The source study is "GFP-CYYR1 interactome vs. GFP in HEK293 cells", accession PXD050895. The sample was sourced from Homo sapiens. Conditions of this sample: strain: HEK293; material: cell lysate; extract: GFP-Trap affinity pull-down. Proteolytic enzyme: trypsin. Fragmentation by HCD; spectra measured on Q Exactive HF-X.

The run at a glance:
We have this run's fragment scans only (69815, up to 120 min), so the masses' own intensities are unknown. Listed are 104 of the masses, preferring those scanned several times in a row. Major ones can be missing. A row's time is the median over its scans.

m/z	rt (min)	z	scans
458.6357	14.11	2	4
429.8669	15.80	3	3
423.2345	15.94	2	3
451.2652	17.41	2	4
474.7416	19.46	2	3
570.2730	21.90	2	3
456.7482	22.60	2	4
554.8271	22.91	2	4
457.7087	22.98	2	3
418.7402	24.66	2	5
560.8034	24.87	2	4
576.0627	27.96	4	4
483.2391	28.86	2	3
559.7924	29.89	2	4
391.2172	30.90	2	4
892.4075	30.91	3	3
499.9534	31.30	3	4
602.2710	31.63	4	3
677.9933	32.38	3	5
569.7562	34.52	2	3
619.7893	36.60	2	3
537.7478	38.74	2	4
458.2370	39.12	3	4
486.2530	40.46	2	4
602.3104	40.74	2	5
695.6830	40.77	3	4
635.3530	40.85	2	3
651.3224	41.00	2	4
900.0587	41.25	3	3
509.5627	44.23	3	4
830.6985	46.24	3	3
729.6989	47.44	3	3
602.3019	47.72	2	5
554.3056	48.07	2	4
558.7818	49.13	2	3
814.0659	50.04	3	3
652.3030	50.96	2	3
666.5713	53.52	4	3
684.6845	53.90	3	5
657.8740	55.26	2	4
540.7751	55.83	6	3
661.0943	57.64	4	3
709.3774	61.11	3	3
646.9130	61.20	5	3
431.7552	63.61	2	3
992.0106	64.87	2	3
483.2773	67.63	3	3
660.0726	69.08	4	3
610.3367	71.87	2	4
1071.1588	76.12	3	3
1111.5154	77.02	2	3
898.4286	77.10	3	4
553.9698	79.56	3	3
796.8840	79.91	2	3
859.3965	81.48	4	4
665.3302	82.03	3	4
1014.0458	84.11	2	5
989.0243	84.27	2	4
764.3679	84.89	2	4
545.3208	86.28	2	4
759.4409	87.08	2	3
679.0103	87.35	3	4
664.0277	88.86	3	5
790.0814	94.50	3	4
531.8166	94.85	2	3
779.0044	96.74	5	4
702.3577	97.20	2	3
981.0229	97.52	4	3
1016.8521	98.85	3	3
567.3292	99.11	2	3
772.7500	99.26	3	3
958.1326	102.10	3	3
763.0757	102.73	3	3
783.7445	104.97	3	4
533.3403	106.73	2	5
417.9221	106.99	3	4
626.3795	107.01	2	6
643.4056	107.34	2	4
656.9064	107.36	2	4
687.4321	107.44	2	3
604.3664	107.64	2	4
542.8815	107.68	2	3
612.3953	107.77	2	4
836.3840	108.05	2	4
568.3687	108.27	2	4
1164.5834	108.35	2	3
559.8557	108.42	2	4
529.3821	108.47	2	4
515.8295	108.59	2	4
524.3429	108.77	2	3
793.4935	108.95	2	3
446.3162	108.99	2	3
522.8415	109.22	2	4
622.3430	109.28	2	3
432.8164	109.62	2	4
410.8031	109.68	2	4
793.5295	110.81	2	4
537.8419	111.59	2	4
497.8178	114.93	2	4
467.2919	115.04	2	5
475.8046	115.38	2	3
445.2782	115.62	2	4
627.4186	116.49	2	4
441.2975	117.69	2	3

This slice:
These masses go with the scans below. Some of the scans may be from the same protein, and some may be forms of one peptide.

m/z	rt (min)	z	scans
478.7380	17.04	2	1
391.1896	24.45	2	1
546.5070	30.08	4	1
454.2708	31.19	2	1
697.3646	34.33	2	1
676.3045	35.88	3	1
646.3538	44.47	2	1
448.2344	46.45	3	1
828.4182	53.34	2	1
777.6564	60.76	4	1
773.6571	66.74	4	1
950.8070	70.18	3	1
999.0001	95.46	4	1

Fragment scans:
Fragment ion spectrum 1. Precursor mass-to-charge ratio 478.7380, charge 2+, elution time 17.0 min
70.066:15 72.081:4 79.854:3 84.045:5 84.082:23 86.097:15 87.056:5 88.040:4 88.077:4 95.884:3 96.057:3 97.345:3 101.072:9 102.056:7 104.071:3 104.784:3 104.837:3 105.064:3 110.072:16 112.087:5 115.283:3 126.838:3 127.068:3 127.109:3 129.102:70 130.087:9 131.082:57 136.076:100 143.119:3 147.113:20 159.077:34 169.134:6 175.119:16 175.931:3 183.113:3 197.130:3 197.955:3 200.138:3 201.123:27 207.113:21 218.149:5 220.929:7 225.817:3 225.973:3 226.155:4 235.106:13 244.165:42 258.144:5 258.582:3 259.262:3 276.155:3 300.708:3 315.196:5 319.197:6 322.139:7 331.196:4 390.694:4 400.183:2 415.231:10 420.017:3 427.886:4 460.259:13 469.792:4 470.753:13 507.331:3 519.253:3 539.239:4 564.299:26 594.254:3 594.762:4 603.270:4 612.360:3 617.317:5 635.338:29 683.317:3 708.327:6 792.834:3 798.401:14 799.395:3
Call: SAYASGTTAK, almost certain
Assignments: y1 147.11; y2 218.15; y3 319.20; y6 564.30; y7 635.34; y8 798.40; b2 159.08; b3 322.14; y1-H2O 129.10; y1-NH3 130.09; y2-H2O 200.14; y2-NH3 201.12; y8-H2O^2+ 390.69; a2 131.08; int(AY-CO) 207.11; int(AY) 235.11; imm(K-NH3) 84.08; imm(Y) 136.08

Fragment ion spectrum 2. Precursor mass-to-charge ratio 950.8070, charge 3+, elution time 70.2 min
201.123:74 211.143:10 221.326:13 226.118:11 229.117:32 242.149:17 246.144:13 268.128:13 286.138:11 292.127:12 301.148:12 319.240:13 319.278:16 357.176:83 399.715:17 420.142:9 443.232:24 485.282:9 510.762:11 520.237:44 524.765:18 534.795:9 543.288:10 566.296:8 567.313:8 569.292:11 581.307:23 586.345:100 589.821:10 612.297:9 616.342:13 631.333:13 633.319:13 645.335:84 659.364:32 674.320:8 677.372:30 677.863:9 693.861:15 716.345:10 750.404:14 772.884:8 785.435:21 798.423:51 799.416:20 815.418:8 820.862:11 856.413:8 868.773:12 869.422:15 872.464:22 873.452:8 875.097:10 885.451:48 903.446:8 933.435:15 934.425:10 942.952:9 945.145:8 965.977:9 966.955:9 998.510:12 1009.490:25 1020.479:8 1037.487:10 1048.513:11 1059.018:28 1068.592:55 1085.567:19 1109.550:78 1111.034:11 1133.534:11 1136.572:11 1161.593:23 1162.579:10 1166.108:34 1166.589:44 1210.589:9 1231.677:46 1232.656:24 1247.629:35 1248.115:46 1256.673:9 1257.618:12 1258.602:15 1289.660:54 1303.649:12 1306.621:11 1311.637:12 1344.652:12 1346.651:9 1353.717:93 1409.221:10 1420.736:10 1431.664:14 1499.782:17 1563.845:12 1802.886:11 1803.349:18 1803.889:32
Call: DLQYITVSKEELSSGDSLSPDPWKR, almost certain
Assignments: y4 586.35; y6 798.42; y6^2+ 399.72; y7 885.45; y7^2+ 443.23; y9 1085.57; y9^2+ 543.29; y11 1257.62; y12 1344.65; y13 1431.66; y13^2+ 716.35; y14^2+ 772.88; y17^2+ 965.98; y18^2+ 1009.49; y19^2+ 1059.02; y20^2+ 1109.55; y22^2+ 1247.63; y23^2+ 1311.64; b2 229.12; b3 357.18; b4 520.24; b5 633.32; b7-H2O 815.42; b8-NH3 903.45; a2 201.12

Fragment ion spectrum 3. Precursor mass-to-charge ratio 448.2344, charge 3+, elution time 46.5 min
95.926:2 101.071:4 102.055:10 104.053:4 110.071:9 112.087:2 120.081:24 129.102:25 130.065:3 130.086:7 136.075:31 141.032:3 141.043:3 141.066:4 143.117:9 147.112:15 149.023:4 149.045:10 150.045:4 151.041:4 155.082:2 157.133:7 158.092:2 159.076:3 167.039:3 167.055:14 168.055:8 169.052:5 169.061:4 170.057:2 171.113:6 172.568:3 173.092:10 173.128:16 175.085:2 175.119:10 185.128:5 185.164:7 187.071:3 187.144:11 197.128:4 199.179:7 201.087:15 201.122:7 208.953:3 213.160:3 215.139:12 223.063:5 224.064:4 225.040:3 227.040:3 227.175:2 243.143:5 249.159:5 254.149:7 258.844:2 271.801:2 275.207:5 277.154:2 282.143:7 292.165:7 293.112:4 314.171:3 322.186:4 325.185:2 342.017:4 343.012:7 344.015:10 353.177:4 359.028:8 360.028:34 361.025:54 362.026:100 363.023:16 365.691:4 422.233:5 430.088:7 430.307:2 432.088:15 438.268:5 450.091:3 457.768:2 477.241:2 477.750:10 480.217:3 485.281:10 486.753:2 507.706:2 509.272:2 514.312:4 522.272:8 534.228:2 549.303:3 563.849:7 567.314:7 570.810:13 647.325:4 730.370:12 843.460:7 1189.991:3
Call: EGLAELYEYKK, almost certain
Assignments: y1 147.11; y2 275.21; y3 438.27; y4 567.31; y5 730.37; y5^2+ 365.69; y6 843.46; y6^2+ 422.23; y7^2+ 486.75; y8^2+ 522.27; b2 187.07; y1-H2O 129.10; y1-NH3 130.09; y4-H2O 549.30; y7-H2O^2+ 477.75; b2-H2O 169.06; b3-H2O 282.14; b4-H2O 353.18; a1 102.06; a2 159.08; imm(Y) 136.08

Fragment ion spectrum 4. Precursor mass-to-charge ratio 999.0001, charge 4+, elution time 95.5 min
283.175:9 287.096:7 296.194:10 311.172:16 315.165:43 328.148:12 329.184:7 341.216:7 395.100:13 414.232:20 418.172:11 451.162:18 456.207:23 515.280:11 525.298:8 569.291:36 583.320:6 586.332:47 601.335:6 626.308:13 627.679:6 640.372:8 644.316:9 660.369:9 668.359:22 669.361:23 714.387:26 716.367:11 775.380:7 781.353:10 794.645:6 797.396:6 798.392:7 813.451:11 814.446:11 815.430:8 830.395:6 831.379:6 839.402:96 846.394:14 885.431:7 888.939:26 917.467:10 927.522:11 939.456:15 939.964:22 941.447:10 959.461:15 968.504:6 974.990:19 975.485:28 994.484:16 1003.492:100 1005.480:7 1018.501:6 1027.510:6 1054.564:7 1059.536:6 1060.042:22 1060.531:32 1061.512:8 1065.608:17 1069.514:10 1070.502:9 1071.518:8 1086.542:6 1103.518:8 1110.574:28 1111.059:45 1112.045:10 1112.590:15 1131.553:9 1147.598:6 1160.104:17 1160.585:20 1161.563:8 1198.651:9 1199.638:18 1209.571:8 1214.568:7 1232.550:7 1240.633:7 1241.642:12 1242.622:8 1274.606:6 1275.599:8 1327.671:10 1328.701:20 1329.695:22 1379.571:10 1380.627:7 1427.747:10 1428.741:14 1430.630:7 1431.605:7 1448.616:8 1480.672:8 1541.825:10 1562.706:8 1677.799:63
Call: SVQVTESDLGSESELLVTIGATVPTGFEQTAADEVREK, almost certain
Assignments: y5 660.37; y6 775.38; y8 917.47; y9 1018.50; y11 1275.60; y15 1677.80; y15^2+ 839.40; y16^2+ 888.94; y17^2+ 939.46; y18^2+ 974.99; y19^2+ 1003.49; y20^2+ 1060.04; y21^2+ 1110.57; y22^2+ 1160.10; b3 315.17; b4 414.23; b5 515.28; b6 644.32; b8 846.39; b9 959.46; b11 1103.52; b12 1232.55; b14 1448.62; y14-H2O 1562.71; y15-H2O^2+ 830.40; y25-H2O^2+ 1328.70; b6-H2O 626.31; b9-H2O 941.45; b12-H2O 1214.57; b14-H2O 1430.63; b14-NH3 1431.61; p-H2O^4+ 994.48; y17^2+ isotope 939.96; y18^2+ isotope 975.49

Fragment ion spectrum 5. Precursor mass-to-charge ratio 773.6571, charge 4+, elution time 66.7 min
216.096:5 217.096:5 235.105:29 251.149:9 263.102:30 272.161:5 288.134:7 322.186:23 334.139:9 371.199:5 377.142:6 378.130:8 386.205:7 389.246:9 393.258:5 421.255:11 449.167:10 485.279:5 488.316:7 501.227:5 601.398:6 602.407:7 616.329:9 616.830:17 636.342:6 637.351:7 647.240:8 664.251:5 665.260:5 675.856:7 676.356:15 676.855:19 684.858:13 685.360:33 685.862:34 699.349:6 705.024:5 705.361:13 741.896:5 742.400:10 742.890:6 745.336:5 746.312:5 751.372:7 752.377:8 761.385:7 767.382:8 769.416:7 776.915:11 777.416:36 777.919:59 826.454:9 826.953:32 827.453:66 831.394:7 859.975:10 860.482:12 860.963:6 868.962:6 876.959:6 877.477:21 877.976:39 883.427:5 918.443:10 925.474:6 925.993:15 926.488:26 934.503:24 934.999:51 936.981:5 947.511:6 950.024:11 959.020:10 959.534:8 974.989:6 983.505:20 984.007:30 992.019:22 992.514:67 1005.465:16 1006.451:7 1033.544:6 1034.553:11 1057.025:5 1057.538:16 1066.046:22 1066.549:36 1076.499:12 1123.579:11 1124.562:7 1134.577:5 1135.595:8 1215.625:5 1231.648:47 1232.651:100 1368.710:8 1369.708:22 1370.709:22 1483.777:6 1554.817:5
Call: QDDRPPLTSLLSKPAVPTVASSTDMLHSK, highly likely
Assignments: y3 371.20; y7 831.39; y8 918.44; y9 1005.47; y10 1076.50; y22^2+ 1135.60; y24^3+ 827.45; b10 1123.58; b16^2+ 859.98; b18^2+ 959.02; y24-H2O^2+ 1231.65; b18-H2O^2+ 950.02; a2 216.10; p-NH3^4+ 769.42; b16^2+ isotope 860.48

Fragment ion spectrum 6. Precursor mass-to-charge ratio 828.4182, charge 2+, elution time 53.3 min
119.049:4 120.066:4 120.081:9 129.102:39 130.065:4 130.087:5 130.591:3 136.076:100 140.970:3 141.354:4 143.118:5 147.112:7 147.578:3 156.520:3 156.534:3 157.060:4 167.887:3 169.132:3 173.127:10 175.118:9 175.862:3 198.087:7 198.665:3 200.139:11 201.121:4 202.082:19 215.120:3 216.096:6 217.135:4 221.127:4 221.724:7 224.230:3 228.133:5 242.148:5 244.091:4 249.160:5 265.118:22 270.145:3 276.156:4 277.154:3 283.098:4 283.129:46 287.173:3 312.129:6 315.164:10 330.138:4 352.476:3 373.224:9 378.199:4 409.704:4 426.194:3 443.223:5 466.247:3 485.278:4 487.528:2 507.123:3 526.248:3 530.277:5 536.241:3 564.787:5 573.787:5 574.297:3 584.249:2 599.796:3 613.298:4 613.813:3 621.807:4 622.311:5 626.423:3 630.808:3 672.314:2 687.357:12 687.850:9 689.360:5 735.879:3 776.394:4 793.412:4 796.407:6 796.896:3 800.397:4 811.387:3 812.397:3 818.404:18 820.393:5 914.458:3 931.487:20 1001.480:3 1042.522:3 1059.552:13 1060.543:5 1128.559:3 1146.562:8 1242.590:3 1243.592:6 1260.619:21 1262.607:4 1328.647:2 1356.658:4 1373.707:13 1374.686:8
Call: KLMTTNEIQSNIYT, almost certain
Assignments: y1 120.07; y2 283.13; b3 373.22; b6 689.36; b7 818.40; b7^2+ 409.70; b8 931.49; b8^2+ 466.25; b9 1059.55; b9^2+ 530.28; b10 1146.56; b10^2+ 573.79; b11 1260.62; b11^2+ 630.81; b12 1373.71; b12^2+ 687.36; y2-H2O 265.12; y3-H2O 378.20; b7-H2O 800.40; b8-NH3 914.46; b9-NH3 1042.52; b10-H2O 1128.56; b10-H2O^2+ 564.79; b11-H2O 1242.59; b11-NH3 1243.59; b11-H2O^2+ 621.81; b11-NH3^2+ 622.31; b12-NH3 1356.66; int(TN-H2O) 198.09; int(NI-CO) 200.14; int(SN) 202.08; int(TN) 216.10; int(NI) 228.13; int(IQ) 242.15; int(NE) 244.09; int(IY-CO) 249.16; int(IY) 277.15; int(QSN-H2O) 312.13; int(SNI) 315.16; int(QSN) 330.14; int(IQSN) 443.22; imm(Y) 136.08

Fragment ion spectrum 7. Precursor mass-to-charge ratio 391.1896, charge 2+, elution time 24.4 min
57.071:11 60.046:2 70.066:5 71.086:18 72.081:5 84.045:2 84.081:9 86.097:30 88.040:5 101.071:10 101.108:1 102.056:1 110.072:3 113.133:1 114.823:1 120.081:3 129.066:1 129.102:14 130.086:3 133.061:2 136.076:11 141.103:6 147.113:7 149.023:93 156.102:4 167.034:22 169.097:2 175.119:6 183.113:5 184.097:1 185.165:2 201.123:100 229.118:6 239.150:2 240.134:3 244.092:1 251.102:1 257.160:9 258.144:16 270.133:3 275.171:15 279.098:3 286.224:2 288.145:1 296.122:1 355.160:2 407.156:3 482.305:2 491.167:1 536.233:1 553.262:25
Call: no reliable match

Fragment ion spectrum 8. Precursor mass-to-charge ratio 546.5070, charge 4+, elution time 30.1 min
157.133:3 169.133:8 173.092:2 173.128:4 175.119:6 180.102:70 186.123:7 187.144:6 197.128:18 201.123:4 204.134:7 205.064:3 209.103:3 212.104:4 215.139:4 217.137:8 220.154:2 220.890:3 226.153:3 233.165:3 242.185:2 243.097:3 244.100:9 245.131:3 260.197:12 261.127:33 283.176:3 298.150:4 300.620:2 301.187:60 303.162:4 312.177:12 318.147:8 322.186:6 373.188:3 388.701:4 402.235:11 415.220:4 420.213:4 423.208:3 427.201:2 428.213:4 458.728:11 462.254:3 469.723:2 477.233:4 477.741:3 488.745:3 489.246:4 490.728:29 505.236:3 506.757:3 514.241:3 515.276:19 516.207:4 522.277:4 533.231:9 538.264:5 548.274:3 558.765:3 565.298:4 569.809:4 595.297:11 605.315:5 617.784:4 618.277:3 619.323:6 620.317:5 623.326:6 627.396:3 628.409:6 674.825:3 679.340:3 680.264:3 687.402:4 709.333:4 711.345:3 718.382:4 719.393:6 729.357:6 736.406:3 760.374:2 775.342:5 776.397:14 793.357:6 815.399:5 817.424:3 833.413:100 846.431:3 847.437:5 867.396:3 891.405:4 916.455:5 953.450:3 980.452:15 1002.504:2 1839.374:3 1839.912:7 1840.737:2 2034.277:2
Call: RHEVTICNYEASANPADHR, highly likely
Assignments: y1 175.12; y2 312.18; y3 427.20; y5 595.30; y5^2+ 298.15; y6 709.33; y8 867.40; y9^2+ 469.72; b3 423.21; b4 522.28; b5 623.33; b6 736.41; b7^2+ 420.21; b8 953.45; b8^2+ 477.23; b9^2+ 558.77; b5-H2O 605.32; b5-H2O^2+ 303.16
Apparently also in the isolation window: MLQVASQASR, 2+, precursor 545.79. Ions: b2 245.13; b3 373.19; y5 548.27; y7 718.38; b9 916.46

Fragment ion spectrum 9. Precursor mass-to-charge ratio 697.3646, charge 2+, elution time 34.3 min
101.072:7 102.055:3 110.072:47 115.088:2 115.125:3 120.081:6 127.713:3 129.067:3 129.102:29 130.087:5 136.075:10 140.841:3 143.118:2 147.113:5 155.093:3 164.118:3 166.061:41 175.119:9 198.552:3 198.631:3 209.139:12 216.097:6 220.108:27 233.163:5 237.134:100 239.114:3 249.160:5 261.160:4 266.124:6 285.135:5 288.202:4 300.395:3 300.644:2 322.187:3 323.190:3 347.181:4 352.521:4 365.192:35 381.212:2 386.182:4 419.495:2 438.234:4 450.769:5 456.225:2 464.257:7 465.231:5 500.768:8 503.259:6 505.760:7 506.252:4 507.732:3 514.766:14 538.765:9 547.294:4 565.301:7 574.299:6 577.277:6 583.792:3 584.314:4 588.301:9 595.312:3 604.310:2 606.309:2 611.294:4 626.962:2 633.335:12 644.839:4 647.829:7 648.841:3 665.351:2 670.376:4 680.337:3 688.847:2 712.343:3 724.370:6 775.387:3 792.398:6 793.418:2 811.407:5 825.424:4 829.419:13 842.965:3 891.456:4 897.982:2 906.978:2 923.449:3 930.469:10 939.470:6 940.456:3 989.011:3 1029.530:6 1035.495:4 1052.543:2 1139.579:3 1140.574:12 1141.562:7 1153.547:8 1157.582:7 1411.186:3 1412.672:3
Call: VHQVTPQTHFIS, almost certain
Assignments: y4 503.26; y5 604.31; y7 829.42; y8 930.47; y9 1029.53; y10 1157.58; y11^2+ 647.83; b2 237.13; b3 365.19; b4 464.26; b5 565.30; b8 891.46; b9^2+ 514.77; b10^2+ 588.30; b11^2+ 644.84; y7-H2O 811.41; y10-H2O 1139.58; y10-NH3 1140.57; b3-H2O 347.18; b5-H2O 547.29; b9-H2O^2+ 505.76; b9-NH3^2+ 506.25; a2 209.14; p-NH3^2+ 688.85; int(FI-CO) 233.16; int(TH) 239.11; int(FI) 261.16; int(HQ) 266.12; int(HF) 285.14; int(THF) 386.18; int(PQTHF) 611.29; imm(Q) 101.07; imm(H) 110.07; imm(F) 120.08

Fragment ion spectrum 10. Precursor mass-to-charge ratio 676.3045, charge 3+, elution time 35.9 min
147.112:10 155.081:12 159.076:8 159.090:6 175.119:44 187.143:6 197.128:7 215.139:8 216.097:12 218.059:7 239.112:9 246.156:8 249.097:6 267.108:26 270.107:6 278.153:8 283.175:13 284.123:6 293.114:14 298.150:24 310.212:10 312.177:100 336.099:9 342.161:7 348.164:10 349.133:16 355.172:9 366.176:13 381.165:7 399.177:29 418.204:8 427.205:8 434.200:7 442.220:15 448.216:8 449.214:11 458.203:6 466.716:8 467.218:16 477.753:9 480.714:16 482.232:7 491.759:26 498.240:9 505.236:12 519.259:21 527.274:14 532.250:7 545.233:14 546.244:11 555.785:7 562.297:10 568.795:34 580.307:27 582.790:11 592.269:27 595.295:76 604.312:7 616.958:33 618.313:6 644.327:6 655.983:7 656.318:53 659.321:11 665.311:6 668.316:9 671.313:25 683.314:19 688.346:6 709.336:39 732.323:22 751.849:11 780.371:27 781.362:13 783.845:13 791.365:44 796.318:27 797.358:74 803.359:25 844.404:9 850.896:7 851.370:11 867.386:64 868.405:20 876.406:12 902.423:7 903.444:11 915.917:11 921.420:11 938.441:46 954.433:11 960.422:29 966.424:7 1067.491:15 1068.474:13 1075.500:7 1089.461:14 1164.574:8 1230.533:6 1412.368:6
Compared with scan 8, the neutral mass is about 156.11 Da lighter. Recurring here: scan 8's y1, y2, y3, y5, y5^2+ and y6. Shifted by that mass, divided by the ion's charge: scan 8's b3 to 267.11 (b2 here), b4 to 366.18 (b3 here), b5 to 467.22 (b4 here), b6 to 580.31 (b5 here), b7^2+ to 342.16 (b6^2+ here).
Call: HEVTICNYEASANPADHR, almost certain
Assignments: y1 175.12; y2 312.18; y3 427.21; y4 498.24; y5 595.30; y5^2+ 298.15; y6 709.34; y6^2+ 355.17; y7 780.37; y8^2+ 434.20; y9 938.44; y10 1067.49; y11 1230.53; b2 267.11; b3 366.18; b4 467.22; b5 580.31; b6 683.31; b6^2+ 342.16; b7 797.36; b7^2+ 399.18; b8 960.42; b8^2+ 480.71; b9 1089.46; b9^2+ 545.23; y9-NH3 921.42; b2-H2O 249.10; b3-H2O 348.16; b4-H2O 449.21; b5-H2O 562.30; b6-H2O 665.31; a2 239.11; int(AS) 159.08; int(TI-CO) 187.14; int(TI-H2O) 197.13; int(TI) 215.14; int(CN) 218.06; int(PAD) 284.12; int(YE) 293.11

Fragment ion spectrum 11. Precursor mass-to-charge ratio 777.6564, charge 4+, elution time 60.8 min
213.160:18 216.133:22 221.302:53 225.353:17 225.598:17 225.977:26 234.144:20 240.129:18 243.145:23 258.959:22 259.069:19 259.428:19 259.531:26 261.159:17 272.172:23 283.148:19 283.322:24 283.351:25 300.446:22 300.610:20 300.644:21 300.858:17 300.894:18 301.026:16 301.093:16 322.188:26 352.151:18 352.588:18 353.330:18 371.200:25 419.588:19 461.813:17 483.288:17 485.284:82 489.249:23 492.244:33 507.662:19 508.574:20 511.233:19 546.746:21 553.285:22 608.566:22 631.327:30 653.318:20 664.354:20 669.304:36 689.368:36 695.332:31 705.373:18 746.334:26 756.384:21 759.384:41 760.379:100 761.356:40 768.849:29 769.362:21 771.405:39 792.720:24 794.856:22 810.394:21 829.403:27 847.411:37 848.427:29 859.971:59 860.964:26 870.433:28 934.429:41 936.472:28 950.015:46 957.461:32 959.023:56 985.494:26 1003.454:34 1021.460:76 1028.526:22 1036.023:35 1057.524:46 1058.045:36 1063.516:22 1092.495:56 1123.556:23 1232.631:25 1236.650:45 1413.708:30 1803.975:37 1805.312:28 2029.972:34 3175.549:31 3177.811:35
Against scan 5, this peptide measures about 16.00 Da heavier. Shared peaks include scan 5's b10, b16^2+, b18^2+ and y3. Shifted by that mass: that scan's y7 to 847.41, y8 to 934.43, y9 to 1021.46, y10 to 1092.50.
Call: QDDRPPLTSLLSKPAVPTVASSTDM[+15.9949]LHSK, highly likely
Assignments: y2 234.14; y3 371.20; y5 631.33; y7 847.41; y8 934.43; y9 1021.46; y9^2+ 511.23; y10 1092.50; y10^2+ 546.75; y13^2+ 695.33; y18^2+ 936.47; b10 1123.56; b11 1236.65; b16^2+ 859.97; b18^2+ 959.02; y2-H2O 216.13; y8-CH4SO 870.43; y9-CH4SO 957.46; y9-H2O 1003.45; b10-H2O^2+ 553.29; b18-H2O^2+ 950.02

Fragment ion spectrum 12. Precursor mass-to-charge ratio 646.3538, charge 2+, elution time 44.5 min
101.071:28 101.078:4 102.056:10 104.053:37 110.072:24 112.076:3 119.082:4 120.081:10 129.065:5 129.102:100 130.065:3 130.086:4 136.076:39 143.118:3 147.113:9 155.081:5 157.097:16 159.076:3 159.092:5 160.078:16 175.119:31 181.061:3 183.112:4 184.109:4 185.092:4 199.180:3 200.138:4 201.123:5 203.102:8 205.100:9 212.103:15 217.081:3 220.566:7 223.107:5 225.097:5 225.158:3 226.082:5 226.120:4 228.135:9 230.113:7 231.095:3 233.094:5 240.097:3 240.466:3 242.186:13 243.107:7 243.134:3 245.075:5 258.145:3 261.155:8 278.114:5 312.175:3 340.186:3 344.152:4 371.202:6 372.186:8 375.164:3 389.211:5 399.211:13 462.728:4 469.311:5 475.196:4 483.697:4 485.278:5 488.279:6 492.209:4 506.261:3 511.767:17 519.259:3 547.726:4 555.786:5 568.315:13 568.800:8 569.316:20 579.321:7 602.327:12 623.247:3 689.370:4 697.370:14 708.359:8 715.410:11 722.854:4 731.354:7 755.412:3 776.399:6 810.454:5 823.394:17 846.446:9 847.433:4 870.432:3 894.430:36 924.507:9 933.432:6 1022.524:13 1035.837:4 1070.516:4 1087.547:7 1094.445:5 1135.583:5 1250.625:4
Call: no reliable match
Part of the spectrum fits: M[+15.9949]SMKEVDEQMLNVQNK, 3+, precursor 647.30. Ions: y1 147.11; y2 261.16; y4 488.28; y5 602.33; y6 715.41; y7 846.45; b9 1094.45

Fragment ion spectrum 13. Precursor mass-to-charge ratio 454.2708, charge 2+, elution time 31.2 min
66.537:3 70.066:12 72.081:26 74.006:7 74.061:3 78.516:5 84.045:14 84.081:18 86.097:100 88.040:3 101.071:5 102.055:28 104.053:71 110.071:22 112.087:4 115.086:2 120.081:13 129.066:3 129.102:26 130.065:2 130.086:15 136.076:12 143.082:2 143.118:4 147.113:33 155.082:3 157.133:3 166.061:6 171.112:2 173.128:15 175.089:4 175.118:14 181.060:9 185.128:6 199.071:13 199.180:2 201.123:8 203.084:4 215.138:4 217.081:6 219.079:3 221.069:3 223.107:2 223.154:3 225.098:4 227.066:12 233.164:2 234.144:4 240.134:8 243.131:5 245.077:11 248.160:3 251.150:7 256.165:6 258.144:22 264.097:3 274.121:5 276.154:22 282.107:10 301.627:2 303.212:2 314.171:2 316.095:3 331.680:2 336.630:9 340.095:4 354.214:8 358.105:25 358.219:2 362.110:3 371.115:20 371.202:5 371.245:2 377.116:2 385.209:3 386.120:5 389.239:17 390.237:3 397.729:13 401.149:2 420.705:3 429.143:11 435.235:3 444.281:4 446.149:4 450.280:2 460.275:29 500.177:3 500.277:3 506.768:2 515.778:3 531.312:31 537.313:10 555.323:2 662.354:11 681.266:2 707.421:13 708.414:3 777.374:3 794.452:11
Call: LSGLSFKR, almost certain
Assignments: y1 175.12; y2 303.21; y3 450.28; y4 537.31; y6 707.42; y6^2+ 354.21; y7 794.45; y7^2+ 397.73; b2 201.12; b3 258.14; b3-H2O 240.13; a2 173.13; imm(K-NH3) 84.08; imm(L/I) 86.10; imm(R-NH3) 112.09; imm(F) 120.08

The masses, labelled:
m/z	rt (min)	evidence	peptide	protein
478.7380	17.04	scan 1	SAYASGTTAK	AFDN
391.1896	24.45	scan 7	unknown	-
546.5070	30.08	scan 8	RHEVTICNYEASANPADHR	PITHD1
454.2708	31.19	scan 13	LSGLSFKR	MARCKSL1
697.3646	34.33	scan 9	VHQVTPQTHFIS	PITHD1
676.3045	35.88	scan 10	HEVTICNYEASANPADHR	PITHD1
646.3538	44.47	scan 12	unknown	-
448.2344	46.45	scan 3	EGLAELYEYKK	CKAP5
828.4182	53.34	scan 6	KLMTTNEIQSNIYT	PSMG1
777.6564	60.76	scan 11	QDDRPPLTSLLSKPAVPTVASSTDM[+15.9949]LHSK	CKAP5
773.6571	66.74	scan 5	QDDRPPLTSLLSKPAVPTVASSTDMLHSK	CKAP5
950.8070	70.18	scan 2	DLQYITVSKEELSSGDSLSPDPWKR	AFDN
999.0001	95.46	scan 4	SVQVTESDLGSESELLVTIGATVPTGFEQTAADEVREK	THUMPD3

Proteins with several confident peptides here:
- Scans 1 and 2: 2 peptides of Afadin (AFDN, P55196). These scans cover residues 1187-1196 and 1494-1518 of its 1824 residues.
- Scans 3, 5 and 11: 2 peptides of Cytoskeleton-associated protein 5 (CKAP5, Q14008). These scans cover residues 1848-1858 and 1953-1981 of its 2032 residues.
- Scans 8, 9 and 10: 3 peptides of PITH domain-containing protein 1 (PITHD1, Q9GZP4). These scans cover residues 181-211 of its 211 residues.